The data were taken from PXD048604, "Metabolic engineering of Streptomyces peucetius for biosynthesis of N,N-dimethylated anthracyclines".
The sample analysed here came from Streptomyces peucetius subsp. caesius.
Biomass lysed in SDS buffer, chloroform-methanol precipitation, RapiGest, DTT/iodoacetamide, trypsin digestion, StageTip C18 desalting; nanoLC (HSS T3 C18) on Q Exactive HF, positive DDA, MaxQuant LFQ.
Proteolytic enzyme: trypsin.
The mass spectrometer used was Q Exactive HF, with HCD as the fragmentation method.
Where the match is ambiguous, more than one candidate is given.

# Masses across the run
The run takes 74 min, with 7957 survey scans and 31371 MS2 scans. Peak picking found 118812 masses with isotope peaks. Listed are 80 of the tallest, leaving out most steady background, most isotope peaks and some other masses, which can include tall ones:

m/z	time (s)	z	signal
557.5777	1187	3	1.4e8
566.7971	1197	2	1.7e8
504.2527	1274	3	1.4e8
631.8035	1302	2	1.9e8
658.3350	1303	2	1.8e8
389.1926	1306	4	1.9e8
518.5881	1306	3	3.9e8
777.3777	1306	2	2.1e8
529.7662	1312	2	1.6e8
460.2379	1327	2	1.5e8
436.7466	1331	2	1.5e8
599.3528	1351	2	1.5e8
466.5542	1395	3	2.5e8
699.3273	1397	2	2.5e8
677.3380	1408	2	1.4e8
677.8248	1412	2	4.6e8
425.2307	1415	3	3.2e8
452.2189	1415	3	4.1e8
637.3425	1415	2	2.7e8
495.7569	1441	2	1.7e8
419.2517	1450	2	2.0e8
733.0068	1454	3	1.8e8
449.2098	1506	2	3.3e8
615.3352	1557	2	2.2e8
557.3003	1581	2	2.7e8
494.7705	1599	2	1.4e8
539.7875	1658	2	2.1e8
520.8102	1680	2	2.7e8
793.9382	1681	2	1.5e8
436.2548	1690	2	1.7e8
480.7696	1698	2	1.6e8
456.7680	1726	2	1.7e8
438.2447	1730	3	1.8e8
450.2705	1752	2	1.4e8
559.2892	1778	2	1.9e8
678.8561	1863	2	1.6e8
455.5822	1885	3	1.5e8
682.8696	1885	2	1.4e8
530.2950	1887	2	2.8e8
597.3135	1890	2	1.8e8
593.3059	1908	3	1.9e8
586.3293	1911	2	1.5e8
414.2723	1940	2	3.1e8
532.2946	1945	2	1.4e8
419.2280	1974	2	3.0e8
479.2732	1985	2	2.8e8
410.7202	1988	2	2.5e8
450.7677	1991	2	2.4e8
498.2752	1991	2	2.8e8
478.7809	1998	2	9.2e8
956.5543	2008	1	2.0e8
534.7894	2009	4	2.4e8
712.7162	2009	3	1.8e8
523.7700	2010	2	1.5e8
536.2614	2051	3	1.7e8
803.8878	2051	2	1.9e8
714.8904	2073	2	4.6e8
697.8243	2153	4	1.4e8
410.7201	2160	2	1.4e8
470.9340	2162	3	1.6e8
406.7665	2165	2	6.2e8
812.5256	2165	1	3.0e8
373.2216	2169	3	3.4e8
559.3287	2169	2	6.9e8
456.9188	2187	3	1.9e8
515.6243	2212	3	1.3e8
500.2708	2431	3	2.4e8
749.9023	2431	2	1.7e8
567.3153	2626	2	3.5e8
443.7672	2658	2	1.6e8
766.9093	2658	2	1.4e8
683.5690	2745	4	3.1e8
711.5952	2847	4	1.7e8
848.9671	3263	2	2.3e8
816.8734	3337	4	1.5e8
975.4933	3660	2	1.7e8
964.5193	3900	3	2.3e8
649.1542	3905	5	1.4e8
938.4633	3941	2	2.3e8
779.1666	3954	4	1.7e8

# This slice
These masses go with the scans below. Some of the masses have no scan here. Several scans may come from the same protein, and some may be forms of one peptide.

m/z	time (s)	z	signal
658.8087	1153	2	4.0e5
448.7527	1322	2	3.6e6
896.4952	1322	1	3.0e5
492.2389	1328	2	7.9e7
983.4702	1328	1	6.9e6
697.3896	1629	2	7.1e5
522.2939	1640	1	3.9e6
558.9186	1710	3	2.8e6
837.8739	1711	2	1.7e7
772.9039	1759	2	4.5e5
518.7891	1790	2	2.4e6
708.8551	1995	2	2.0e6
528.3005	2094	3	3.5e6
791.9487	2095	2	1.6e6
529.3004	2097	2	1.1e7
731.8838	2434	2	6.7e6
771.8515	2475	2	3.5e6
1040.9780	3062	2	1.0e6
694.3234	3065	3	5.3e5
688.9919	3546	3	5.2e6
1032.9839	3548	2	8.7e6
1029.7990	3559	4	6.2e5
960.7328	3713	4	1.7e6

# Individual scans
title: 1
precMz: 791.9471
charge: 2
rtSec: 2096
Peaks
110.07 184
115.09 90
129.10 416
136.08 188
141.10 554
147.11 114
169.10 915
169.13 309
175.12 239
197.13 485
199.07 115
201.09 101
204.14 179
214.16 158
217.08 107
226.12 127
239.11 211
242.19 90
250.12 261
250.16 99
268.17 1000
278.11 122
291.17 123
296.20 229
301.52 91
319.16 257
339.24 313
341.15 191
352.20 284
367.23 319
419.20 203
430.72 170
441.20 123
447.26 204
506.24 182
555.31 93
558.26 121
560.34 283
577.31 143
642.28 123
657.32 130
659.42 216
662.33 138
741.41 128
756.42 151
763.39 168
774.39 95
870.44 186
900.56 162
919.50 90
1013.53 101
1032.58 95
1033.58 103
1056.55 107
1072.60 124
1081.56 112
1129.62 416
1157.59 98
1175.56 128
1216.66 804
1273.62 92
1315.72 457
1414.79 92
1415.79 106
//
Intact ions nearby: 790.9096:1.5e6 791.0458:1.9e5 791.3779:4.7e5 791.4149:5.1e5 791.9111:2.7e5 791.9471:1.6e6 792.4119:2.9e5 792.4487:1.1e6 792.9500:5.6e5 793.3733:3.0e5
Call: APVVSGGDAAVVLKDGK (very strong, 99%)
From: ABC transporter substrate-binding protein (OGH68_29310, A0ABY6IDS2)
Labelled peaks: 129.10 y1-H2O+, 141.10 a2+, 147.11 y1+, 169.10 b2+, 169.13 int(PV-CO), 197.13 int(PV), 204.14 y2+, 242.19 int(LK), 250.16 b3-H2O+, 268.17 b3+, 296.20 int(PVV), 319.16 y3+, 339.24 a4+, 367.23 b4+, 447.26 y4+, 560.34 y5+, 659.42 y6+, 756.42 y16++, 900.56 y9+, 1072.60 y11+, 1129.62 y12+, 1216.66 y13+, 1315.72 y14+, 1414.79 y15+, 1415.79 y15+ isotope
Probably mixed in: QLSESDPQDVDTSVESVGVHSR, charge 3, m/z 791.04; its peaks: 175.12 y1+, 741.41 y7+, 870.44 y8+, 1056.55 y10+, 1157.59 y11+

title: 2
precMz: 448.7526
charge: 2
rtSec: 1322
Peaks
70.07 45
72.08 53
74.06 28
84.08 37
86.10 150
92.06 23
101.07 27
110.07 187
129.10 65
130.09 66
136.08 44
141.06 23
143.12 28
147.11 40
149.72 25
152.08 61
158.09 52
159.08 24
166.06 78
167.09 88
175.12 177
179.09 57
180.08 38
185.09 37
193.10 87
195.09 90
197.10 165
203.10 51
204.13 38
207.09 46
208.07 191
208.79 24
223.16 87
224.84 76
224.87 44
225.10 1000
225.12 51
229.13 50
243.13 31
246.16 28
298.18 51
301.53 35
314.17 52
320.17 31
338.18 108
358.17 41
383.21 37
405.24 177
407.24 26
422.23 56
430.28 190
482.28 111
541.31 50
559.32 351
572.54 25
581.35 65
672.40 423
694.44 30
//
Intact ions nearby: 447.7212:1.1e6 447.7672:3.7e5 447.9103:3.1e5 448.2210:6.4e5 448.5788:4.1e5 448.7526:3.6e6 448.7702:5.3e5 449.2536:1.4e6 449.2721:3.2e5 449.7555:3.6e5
Call: SHIEALAR (very strong, 99%)
Labelled peaks: 86.10 L/I immonium, 110.07 H immonium, 158.09 y1-NH3+, 175.12 y1+, 197.10 a2+, 207.09 b2-H2O+, 225.10 b2+, 225.12 int(IE-H2O), 229.13 y2-NH3+, 243.13 int(IE), 246.16 y2+, 314.17 int(IEA), 320.17 b3-H2O+, 338.18 b3+, 405.24 y7++, 430.28 y4+, 541.31 y5-H2O+, 559.32 y5+, 672.40 y6+

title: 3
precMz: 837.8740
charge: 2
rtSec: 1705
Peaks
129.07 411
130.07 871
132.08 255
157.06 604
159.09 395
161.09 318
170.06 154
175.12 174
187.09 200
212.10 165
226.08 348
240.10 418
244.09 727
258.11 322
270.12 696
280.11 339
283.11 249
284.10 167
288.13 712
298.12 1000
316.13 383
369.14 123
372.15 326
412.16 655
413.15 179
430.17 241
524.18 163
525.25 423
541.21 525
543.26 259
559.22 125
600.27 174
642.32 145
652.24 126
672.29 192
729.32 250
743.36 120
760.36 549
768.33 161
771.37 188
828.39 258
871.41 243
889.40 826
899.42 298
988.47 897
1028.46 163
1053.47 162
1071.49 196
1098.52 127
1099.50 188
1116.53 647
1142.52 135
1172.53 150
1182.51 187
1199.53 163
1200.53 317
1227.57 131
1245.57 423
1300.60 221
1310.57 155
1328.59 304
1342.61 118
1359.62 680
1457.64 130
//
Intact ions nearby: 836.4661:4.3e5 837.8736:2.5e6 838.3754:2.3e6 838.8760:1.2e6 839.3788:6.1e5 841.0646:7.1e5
Call: EWNEQVEREQEGAA (very strong, 99%)
Labelled peaks: 129.07 int(GA), 159.09 W immonium, 161.09 y2+, 226.08 int(NE-H2O), 240.10 int(EQ-H2O), 244.09 int(NE), 258.11 int(EQ), 288.13 a2+, 298.12 b2-H2O+, 316.13 b2+, 372.15 int(NEQ), 412.16 b3-H2O+, 430.17 b3+, 541.21 b4-H2O+, 543.26 int(EREQ), 559.22 b4+, 729.32 b11++, 760.36 y7+, 768.33 b6-H2O+, 889.40 y8+, 988.47 y9+, 1053.47 b8-H2O+, 1071.49 b8+, 1098.52 y10-H2O+, 1099.50 y10-NH3+, 1116.53 y10+, 1172.53 a9+, 1182.51 b9-H2O+, 1200.53 b9+, 1227.57 y11-H2O+, 1245.57 y11+, 1300.60 a10+, 1310.57 b10-H2O+, 1328.59 b10+, 1359.62 y12+

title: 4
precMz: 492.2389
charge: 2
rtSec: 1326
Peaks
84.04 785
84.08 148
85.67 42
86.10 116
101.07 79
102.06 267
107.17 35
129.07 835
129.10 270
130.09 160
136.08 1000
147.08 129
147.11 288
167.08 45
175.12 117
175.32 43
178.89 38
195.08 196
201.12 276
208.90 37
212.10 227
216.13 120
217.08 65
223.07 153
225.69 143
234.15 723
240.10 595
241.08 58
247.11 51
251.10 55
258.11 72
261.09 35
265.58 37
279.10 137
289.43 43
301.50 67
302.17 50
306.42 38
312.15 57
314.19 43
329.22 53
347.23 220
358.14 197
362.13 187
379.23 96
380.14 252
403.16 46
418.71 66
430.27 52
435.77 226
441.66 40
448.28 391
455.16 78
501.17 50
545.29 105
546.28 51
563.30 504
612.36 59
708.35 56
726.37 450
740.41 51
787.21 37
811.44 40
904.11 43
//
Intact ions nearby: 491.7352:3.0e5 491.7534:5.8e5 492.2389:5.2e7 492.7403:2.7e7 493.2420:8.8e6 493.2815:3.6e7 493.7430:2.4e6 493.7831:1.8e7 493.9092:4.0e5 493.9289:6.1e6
Call: EQYDTLSK (very strong, 99%)
From: Iron-siderophore ABC transporter substrate-binding protein (OGH68_30810, A0ABY6IEI3)
Labelled peaks: 84.04 E-H2O immonium, 84.08 K-NH3 immonium, 86.10 L/I immonium, 101.07 Q immonium, 102.06 a1+, 129.10 y1-H2O+, 130.09 y1-NH3+, 136.08 Y immonium, 147.11 y1+, 201.12 int(LS), 216.13 y2-H2O+, 217.08 int(DT), 234.15 y2+, 240.10 b2-H2O+, 251.10 int(YD-CO), 258.11 b2+, 279.10 int(YD), 302.17 int(TLS), 329.22 y3-H2O+, 347.23 y3+, 362.13 int(YDT-H2O), 380.14 int(YDT), 403.16 b3-H2O+, 418.71 y7-H2O++, 430.27 y4-H2O+, 448.28 y4+, 545.29 y5-H2O+, 563.30 y5+, 708.35 y6-H2O+, 726.37 y6+

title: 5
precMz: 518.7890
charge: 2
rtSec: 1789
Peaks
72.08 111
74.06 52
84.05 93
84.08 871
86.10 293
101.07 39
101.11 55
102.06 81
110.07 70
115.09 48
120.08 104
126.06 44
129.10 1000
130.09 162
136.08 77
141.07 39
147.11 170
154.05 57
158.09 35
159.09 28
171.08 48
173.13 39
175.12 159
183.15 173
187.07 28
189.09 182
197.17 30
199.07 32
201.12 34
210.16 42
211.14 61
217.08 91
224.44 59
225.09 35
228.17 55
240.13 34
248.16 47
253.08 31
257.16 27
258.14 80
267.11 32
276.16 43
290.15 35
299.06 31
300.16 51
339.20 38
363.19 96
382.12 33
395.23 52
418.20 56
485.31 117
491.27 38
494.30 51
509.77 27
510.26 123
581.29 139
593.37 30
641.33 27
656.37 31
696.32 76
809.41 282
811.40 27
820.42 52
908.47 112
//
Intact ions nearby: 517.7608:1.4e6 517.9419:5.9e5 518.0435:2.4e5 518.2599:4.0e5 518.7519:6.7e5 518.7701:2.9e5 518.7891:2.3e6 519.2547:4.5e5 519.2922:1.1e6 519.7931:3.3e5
Call: KVLDAFSEK (very strong, 99%)
From: ABC transporter substrate-binding protein (OGH68_29310, A0ABY6IDS2)
Labelled peaks: 72.08 V immonium, 84.05 E-H2O immonium, 84.08 K-NH3 immonium, 86.10 L/I immonium, 101.11 a1+, 102.06 E immonium, 120.08 F immonium, 129.10 y1-H2O+, 130.09 y1-NH3+, 147.11 y1+, 210.16 b2-H2O+, 211.14 b2-NH3+, 228.17 b2+, 258.14 y2-H2O+, 276.16 y2+, 300.16 int(LDA), 363.19 y3+, 581.29 y5+, 656.37 b6-H2O+, 696.32 y6+, 809.41 y7+, 908.47 y8+

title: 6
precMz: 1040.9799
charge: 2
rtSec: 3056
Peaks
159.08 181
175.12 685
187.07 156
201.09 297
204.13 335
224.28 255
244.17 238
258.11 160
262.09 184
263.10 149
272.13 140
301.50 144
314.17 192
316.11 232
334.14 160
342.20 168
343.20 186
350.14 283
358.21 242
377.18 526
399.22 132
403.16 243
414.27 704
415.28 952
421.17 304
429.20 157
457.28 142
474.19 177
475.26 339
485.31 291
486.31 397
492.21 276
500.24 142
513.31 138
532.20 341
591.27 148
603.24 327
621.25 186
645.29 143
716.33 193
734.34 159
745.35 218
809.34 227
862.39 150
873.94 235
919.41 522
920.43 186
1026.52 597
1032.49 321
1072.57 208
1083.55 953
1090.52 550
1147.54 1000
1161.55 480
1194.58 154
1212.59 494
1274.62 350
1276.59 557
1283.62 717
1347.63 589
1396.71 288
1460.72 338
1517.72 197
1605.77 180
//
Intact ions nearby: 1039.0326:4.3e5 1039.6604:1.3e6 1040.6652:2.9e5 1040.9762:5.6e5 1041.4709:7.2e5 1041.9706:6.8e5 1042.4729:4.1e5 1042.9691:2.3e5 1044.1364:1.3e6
Call: ASFDAELAEGPALAM[+15.9949]VDSDR (very strong, 99%)
Labelled peaks: 159.08 b2+, 175.12 y1+, 258.11 int(AEG), 314.17 int(AEL), 316.11 int(DAE), 334.14 int(FDA), 350.14 int(SFD), 377.18 y3+, 403.16 b4-H2O+, 421.17 b4+, 429.20 int(DAEL), 474.19 b5-H2O+, 492.21 b5+, 591.27 y5+, 603.24 b6-H2O+, 621.25 b6+, 716.33 b7-H2O+, 734.34 b7+, 745.35 y7-CH4SO+, 809.34 y7+, 1026.52 y10-CH4SO+, 1083.55 y11-CH4SO+, 1090.52 y10+, 1147.54 y11+, 1212.59 y12-CH4SO+, 1276.59 y12+, 1283.62 y13-CH4SO+, 1347.63 y13+, 1396.71 y14-CH4SO+, 1460.72 y14+

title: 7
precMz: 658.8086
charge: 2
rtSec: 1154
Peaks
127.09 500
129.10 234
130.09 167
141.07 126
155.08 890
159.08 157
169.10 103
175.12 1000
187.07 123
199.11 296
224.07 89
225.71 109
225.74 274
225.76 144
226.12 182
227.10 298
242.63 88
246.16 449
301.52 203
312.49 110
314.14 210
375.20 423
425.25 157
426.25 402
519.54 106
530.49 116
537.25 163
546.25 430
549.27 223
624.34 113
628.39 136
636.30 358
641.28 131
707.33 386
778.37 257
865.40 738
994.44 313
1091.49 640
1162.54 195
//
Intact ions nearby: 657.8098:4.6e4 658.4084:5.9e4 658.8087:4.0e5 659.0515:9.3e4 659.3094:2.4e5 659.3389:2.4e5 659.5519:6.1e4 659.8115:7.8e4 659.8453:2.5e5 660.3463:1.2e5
Call: GPAPESAASTASDR (very strong, 99%)
Labelled peaks: 127.09 a2+, 141.07 int(SA-H2O), 155.08 b2+, 159.08 int(SA), 169.10 int(PA), 175.12 y1+, 199.11 int(PE-CO), 226.12 b3+, 227.10 int(PE), 314.14 int(PES), 537.25 y11-H2O++, 546.25 y11++, 549.27 y5+, 636.30 y6+, 707.33 y7+, 778.37 y8+, 865.40 y9+, 994.44 y10+, 1091.49 y11+, 1162.54 y12+

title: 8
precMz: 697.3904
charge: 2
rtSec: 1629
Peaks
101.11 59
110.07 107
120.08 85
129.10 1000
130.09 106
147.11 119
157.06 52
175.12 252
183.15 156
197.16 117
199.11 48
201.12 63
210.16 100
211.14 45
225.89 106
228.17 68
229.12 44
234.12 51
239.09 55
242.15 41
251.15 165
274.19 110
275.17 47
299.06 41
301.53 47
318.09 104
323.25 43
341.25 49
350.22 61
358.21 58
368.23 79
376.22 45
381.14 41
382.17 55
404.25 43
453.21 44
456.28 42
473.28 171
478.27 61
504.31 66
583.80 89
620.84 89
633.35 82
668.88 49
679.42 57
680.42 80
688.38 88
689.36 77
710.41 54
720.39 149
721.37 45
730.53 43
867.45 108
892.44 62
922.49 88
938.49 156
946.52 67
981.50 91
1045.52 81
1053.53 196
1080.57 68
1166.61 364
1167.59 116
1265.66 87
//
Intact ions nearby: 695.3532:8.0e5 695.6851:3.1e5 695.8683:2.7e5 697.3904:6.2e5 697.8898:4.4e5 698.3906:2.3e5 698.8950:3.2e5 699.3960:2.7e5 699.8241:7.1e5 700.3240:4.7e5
Compared with scan 5, this peptide measures about 357.20 Da heavier. Shared peaks include scan 5's b2+ and y1+. Moved by the same mass: that scan's y2+ to 633.35 (y6+ here), y3+ to 720.39 (y7+ here), y5+ to 938.49 (y9+ here), y6+ to 1053.53 (y10+ here), y7+ to 1166.61 (y11+ here).
Call: KVLDAFSEKTGAK (very strong, 99%)
From: ABC transporter substrate-binding protein (OGH68_29310, A0ABY6IDS2)
Labelled peaks: 101.11 a1+, 120.08 F immonium, 129.10 y1-H2O+, 130.09 y1-NH3+, 147.11 y1+, 201.12 y2-NH3+, 210.16 b2-H2O+, 211.14 b2-NH3+, 228.17 b2+, 275.17 y3+, 323.25 b3-H2O+, 341.25 b3+, 358.21 y4-H2O+, 376.22 y4+, 456.28 b4+, 504.31 y5+, 583.80 y11++, 633.35 y6+, 688.38 precursor-H2O++, 720.39 y7+, 867.45 y8+, 938.49 y9+, 1053.53 y10+, 1166.61 y11+, 1265.66 y12+

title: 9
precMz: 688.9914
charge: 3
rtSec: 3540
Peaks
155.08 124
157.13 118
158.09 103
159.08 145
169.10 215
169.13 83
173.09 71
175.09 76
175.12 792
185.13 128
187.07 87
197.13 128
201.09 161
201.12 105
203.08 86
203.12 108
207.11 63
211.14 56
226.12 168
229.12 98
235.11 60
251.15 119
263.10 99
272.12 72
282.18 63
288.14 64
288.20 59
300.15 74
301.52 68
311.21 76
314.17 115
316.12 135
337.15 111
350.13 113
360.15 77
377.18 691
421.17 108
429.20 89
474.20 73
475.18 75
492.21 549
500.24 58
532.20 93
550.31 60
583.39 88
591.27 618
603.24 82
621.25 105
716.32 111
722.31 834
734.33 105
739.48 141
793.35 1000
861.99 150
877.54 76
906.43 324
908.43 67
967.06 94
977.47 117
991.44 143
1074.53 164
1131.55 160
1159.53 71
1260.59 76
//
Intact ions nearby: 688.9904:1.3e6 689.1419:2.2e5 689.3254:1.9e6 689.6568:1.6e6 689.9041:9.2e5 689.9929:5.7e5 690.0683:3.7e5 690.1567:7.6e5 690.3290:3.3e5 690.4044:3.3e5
Against scan 6, the neutral mass is about 15.99 Da lighter. Recurring here: that scan's b2+, b4+, b5+, b6+, b7+, y1+, y3+ and y5+. Shifted by that mass: scan 6's y7+ to 793.35, y10+ to 1074.53, y11+ to 1131.55, y12+ to 1260.59.
Call: ASFDAELAEGPALAMVDSDR (very strong, 99%)
Labelled peaks: 155.08 int(GP), 157.13 int(LA-CO), 158.09 y1-NH3+, 159.08 b2+, 169.10 int(PA), 173.09 int(AE-CO), 175.09 int(AM-CO), 175.12 y1+, 185.13 int(LA), 187.07 int(DA), 201.09 int(AE), 203.08 int(AM), 207.11 int(SF-CO), 226.12 int(GPA), 235.11 int(SF), 263.10 int(FD), 282.18 int(PAL), 288.14 b3-H2O+, 314.17 int(AEL), 316.12 int(DAE), 350.13 int(SFD), 360.15 y3-NH3+, 377.18 y3+, 421.17 b4+, 429.20 int(DAEL), 474.20 b5-H2O+, 475.18 y4-NH3+, 492.21 b5+, 591.27 y5+, 603.24 b6-H2O+, 621.25 b6+, 716.32 b7-H2O+, 722.31 y6+, 734.33 b7+, 793.35 y7+, 906.43 y8+, 977.47 y9+, 991.44 b10+, 1074.53 y10+, 1131.55 y11+, 1159.53 b12+, 1260.59 y12+

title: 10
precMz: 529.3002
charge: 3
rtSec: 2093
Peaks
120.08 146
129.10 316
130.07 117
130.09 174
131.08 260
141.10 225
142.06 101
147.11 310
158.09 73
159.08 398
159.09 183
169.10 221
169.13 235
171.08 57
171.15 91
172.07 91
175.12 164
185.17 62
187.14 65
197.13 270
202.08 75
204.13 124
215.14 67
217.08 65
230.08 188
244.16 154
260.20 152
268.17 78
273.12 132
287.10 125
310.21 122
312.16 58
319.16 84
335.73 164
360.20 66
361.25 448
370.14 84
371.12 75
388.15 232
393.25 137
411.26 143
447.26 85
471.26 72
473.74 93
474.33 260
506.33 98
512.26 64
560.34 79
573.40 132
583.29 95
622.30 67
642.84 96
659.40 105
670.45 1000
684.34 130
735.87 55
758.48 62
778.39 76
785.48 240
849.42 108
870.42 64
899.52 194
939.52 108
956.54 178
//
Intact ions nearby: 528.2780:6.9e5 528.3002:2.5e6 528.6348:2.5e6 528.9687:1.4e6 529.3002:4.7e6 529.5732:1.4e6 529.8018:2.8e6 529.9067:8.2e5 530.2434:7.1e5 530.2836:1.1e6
Call: APVVSGGDAAVVLKDGK with an M+3 precursor (strong, 90%)
From: ABC transporter substrate-binding protein (OGH68_29310, A0ABY6IDS2)
Labelled peaks: 129.10 y1-H2O+, 130.09 y1-NH3+, 141.10 a2+, 147.11 y1+, 169.10 b2+, 204.13 y2+, 268.17 b3+, 319.16 y3+, 447.26 y4+, 560.34 y5+, 758.48 y7+

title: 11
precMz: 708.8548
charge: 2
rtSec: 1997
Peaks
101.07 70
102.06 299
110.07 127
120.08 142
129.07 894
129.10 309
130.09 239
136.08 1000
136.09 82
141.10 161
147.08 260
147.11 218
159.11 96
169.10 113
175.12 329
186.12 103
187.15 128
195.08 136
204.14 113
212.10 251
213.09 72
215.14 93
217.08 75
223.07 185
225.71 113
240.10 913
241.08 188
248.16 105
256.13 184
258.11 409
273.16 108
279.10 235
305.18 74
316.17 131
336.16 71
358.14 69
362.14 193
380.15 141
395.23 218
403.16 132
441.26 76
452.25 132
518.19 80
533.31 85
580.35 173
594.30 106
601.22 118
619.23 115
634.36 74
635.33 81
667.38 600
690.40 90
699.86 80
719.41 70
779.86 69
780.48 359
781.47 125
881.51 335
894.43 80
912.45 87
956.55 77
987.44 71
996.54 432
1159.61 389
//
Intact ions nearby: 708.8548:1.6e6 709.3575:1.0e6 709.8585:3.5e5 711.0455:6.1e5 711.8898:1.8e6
Relative to scan 4, the neutral mass is about 433.23 Da heavier. Shared peaks include that scan's b2+ and y1+. Shifted by that mass: scan 4's y2+ to 667.38 (y5+ here), y3+ to 780.48 (y6+ here), y4+ to 881.51 (y7+ here), y5+ to 996.54 (y8+ here), y6+ to 1159.61 (y9+ here).
Call: EQYDTLSK[+57.0215]FTK (moderate, 70%) / none of these (very weak, 30%)
From: Iron-siderophore ABC transporter substrate-binding protein (OGH68_30810, A0ABY6IEI3), if the peptide is right
Labelled peaks: 101.07 Q immonium, 102.06 a1+, 120.08 F immonium, 129.10 y1-H2O+, 130.09 y1-NH3+, 136.08 Y immonium, 147.11 y1+, 187.15 int(TL-CO), 215.14 int(TL), 217.08 int(DT), 240.10 b2-H2O+, 241.08 b2-NH3+, 248.16 y2+, 258.11 b2+, 273.16 int(SK[+57.0215]), 279.10 int(YD), 362.14 int(YDT-H2O), 380.15 int(YDT), 395.23 y3+, 403.16 b3-H2O+, 441.26 y7++, 518.19 b4-H2O+, 533.31 int(LSK[+57.0215]F), 580.35 y4+, 619.23 b5-H2O+, 635.33 y10-H2O++, 667.38 y5+, 699.86 precursor-H2O++, 780.48 y6+, 881.51 y7+, 996.54 y8+, 1159.61 y9+

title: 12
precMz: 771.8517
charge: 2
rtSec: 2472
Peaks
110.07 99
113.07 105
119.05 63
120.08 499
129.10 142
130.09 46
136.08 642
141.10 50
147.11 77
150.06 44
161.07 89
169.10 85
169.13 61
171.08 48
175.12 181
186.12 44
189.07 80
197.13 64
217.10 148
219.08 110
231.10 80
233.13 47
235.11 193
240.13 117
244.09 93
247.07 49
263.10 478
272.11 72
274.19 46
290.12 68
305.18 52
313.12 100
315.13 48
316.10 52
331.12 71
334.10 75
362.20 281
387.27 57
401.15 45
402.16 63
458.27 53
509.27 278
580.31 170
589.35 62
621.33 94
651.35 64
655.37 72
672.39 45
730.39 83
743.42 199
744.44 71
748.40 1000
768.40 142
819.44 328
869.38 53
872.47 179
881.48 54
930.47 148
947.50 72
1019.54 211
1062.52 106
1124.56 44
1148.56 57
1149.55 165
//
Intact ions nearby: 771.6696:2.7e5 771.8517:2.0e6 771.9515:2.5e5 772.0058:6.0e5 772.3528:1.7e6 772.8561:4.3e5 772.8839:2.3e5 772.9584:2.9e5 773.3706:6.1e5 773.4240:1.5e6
Call: FDMSDQAPAAFGGTK (very strong, 99%)
From: ABC transporter substrate-binding protein (OGH68_29310, A0ABY6IDS2)
Labelled peaks: 120.08 F immonium, 129.10 y1-H2O+, 130.09 y1-NH3+, 141.10 int(AP-CO), 147.11 y1+, 169.10 int(AP), 219.08 int(MS), 235.11 a2+, 240.13 int(APA), 244.09 int(DQ), 247.07 int(DM), 263.10 b2+, 305.18 y3+, 315.13 int(DQA), 331.12 int(SDQ), 362.20 y4+, 402.16 int(SDQA), 509.27 y5+, 580.31 y6+, 651.35 y7+, 730.39 y8-H2O+, 748.40 y8+, 819.44 y9+, 930.47 y10-NH3+, 947.50 y10+, 1062.52 y11+, 1149.55 y12+

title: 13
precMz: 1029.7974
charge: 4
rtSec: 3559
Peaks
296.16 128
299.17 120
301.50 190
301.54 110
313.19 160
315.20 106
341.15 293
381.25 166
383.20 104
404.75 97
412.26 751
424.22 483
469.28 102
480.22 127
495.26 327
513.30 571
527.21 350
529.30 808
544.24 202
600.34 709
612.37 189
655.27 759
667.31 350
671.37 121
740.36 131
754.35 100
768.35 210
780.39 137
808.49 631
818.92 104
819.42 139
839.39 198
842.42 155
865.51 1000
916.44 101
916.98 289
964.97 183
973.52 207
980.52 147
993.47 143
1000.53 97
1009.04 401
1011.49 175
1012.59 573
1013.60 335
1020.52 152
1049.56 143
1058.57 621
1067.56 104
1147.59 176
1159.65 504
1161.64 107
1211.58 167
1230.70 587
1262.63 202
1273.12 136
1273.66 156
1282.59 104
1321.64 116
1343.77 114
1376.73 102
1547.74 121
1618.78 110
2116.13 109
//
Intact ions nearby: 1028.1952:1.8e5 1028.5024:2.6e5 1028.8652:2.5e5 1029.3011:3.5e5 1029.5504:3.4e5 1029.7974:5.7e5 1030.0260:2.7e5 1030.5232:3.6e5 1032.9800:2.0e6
Call: unknown
A peptide near this m/z would explain some peaks: QALQAGDIDGYDLVAPADVK, charge 2, m/z 1030.02; its peaks: 313.19 b3+, 529.30 y5+, 600.34 y6+, 1147.59 y11+, 1262.63 y12+

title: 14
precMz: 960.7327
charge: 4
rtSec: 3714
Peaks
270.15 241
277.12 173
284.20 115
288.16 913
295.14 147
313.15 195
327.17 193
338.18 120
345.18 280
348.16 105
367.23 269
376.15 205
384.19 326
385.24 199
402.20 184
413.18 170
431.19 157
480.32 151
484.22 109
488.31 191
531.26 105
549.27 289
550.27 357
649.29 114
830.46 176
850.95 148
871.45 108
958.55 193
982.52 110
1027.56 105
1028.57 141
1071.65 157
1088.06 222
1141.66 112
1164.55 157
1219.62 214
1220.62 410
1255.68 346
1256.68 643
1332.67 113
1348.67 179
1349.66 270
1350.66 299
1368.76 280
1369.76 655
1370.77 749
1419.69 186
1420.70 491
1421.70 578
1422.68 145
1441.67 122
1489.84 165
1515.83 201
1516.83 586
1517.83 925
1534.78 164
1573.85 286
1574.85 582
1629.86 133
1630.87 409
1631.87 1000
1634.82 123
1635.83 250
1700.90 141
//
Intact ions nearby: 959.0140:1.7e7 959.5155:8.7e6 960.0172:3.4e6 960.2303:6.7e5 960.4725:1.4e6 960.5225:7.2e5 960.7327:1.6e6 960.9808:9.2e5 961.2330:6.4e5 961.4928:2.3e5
Call: EFATAESGGKGEILEGSPDYVTNDDAIIKNLDLDLK with an M+2 precursor (strong, 90%)
Labelled peaks: 277.12 b2+, 348.16 b3+, 431.19 b4-H2O+, 488.31 y4+, 649.29 b6+, 830.46 y7+, 850.95 y15++, 958.55 y8+, 1071.65 y9+, 1088.06 y19++, 1370.77 y12+, 1421.70 y26-H2O++, 1700.90 y15+

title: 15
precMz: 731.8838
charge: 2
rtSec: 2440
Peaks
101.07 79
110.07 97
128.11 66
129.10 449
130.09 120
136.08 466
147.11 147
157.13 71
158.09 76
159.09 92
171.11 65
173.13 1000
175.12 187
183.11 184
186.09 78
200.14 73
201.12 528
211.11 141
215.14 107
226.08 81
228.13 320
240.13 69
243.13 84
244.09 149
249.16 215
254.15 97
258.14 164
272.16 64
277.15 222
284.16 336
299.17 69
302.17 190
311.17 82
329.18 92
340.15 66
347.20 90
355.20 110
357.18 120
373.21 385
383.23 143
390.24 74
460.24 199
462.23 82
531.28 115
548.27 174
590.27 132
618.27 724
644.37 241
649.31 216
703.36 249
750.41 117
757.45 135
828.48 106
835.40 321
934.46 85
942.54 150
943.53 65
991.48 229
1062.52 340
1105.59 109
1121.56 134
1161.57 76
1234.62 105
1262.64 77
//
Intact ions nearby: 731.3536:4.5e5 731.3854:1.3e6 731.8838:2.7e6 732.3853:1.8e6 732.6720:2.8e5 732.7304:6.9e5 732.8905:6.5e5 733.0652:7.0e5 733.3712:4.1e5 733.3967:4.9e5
Call: TVTVAGVWTGSEQK (very strong, 99%)
From: ABC transporter substrate-binding protein (OGH68_29310, A0ABY6IDS2)
Labelled peaks: 101.07 Q immonium, 129.10 y1-H2O+, 130.09 y1-NH3+, 147.11 y1+, 159.09 W immonium, 173.13 a2+, 183.11 b2-H2O+, 201.12 b2+, 228.13 int(VAG), 254.15 int(TVA-H2O), 258.14 y2-NH3+, 272.16 int(TVA), 284.16 b3-H2O+, 302.17 b3+, 329.18 int(TVAG), 383.23 b4-H2O+, 548.27 y5+, 649.31 y6+, 835.40 y7+, 934.46 y8+, 991.48 y9+, 1062.52 y10+, 1161.57 y11+, 1262.64 y12+

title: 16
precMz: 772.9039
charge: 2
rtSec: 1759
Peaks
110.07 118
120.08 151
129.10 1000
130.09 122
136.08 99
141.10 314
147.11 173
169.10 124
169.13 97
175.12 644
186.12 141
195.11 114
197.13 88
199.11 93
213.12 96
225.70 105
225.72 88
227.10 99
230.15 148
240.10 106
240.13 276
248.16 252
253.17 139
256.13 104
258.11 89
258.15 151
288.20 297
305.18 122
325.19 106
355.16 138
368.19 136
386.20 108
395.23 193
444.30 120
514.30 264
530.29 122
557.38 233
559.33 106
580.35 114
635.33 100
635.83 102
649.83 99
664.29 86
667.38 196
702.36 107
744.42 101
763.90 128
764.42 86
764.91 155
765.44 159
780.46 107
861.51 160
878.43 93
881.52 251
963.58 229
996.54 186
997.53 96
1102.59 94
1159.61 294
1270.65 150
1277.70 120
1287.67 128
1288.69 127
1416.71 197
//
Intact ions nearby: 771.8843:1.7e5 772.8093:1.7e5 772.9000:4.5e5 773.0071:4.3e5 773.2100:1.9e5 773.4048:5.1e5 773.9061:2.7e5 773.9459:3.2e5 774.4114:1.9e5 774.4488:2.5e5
Call: KEQYDTLSK[+57.0215]FTK (strong, 90%)
From: Iron-siderophore ABC transporter substrate-binding protein (OGH68_30810, A0ABY6IEI3)
Labelled peaks: 120.08 F immonium, 129.10 y1-H2O+, 130.09 y1-NH3+, 136.08 Y immonium, 147.11 y1+, 230.15 a2+, 240.13 b2-H2O+, 248.16 y2+, 258.15 b2+, 368.19 b3-H2O+, 386.20 b3+, 395.23 y3+, 580.35 y4+, 635.33 y10-H2O++, 635.83 y10-NH3++, 664.29 b5+, 667.38 y5+, 763.90 precursor-H2O++, 780.46 y6+, 878.43 b7+, 881.52 y7+, 996.54 y8+, 1159.61 y9+, 1270.65 y10-NH3+, 1287.67 y10+, 1416.71 y11+

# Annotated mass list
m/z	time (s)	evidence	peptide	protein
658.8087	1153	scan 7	GPAPESAASTASDR	-
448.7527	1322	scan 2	SHIEALAR	-
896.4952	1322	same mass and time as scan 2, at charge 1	SHIEALAR	-
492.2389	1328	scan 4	EQYDTLSK	Iron-siderophore ABC transporter substrate-binding protein (A0ABY6IEI3)
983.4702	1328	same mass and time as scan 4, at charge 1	EQYDTLSK	Iron-siderophore ABC transporter substrate-binding protein (A0ABY6IEI3)
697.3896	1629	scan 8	KVLDAFSEKTGAK	ABC transporter substrate-binding protein (A0ABY6IDS2)
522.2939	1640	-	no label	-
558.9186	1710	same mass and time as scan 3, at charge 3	EWNEQVEREQEGAA	-
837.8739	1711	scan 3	EWNEQVEREQEGAA	-
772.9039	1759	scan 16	KEQYDTLSK[+57.0215]FTK	Iron-siderophore ABC transporter substrate-binding protein (A0ABY6IEI3)
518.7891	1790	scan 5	KVLDAFSEK	ABC transporter substrate-binding protein (A0ABY6IDS2)
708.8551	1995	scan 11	EQYDTLSK[+57.0215]FTK (uncertain)	Iron-siderophore ABC transporter substrate-binding protein (A0ABY6IEI3), if the peptide is right
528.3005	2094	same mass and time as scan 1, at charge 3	APVVSGGDAAVVLKDGK	ABC transporter substrate-binding protein (A0ABY6IDS2)
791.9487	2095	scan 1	APVVSGGDAAVVLKDGK	ABC transporter substrate-binding protein (A0ABY6IDS2)
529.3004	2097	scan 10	APVVSGGDAAVVLKDGK with an M+3 precursor	ABC transporter substrate-binding protein (A0ABY6IDS2)
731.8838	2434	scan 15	TVTVAGVWTGSEQK	ABC transporter substrate-binding protein (A0ABY6IDS2)
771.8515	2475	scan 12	FDMSDQAPAAFGGTK	ABC transporter substrate-binding protein (A0ABY6IDS2)
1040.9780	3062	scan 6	ASFDAELAEGPALAM[+15.9949]VDSDR	-
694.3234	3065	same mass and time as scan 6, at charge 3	ASFDAELAEGPALAM[+15.9949]VDSDR	-
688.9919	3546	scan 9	ASFDAELAEGPALAMVDSDR	-
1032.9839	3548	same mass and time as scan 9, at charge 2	ASFDAELAEGPALAMVDSDR	-
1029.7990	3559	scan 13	no label	-
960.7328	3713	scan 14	EFATAESGGKGEILEGSPDYVTNDDAIIKNLDLDLK with an M+2 precursor	-

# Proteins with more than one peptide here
- Scans 1, 5, 8, 10, 12 and 15: 5 peptides of ABC transporter substrate-binding protein (OGH68_29310, A0ABY6IDS2). These scans cover residues 45-58, 62-74, 319-335 and 395-409 of its 444 residues.
- Scans 4 and 16: 2 peptides of Iron-siderophore ABC transporter substrate-binding protein (OGH68_30810, A0ABY6IEI3). These scans cover residues 150-161 of its 347 residues. Scan 11 may belong here too.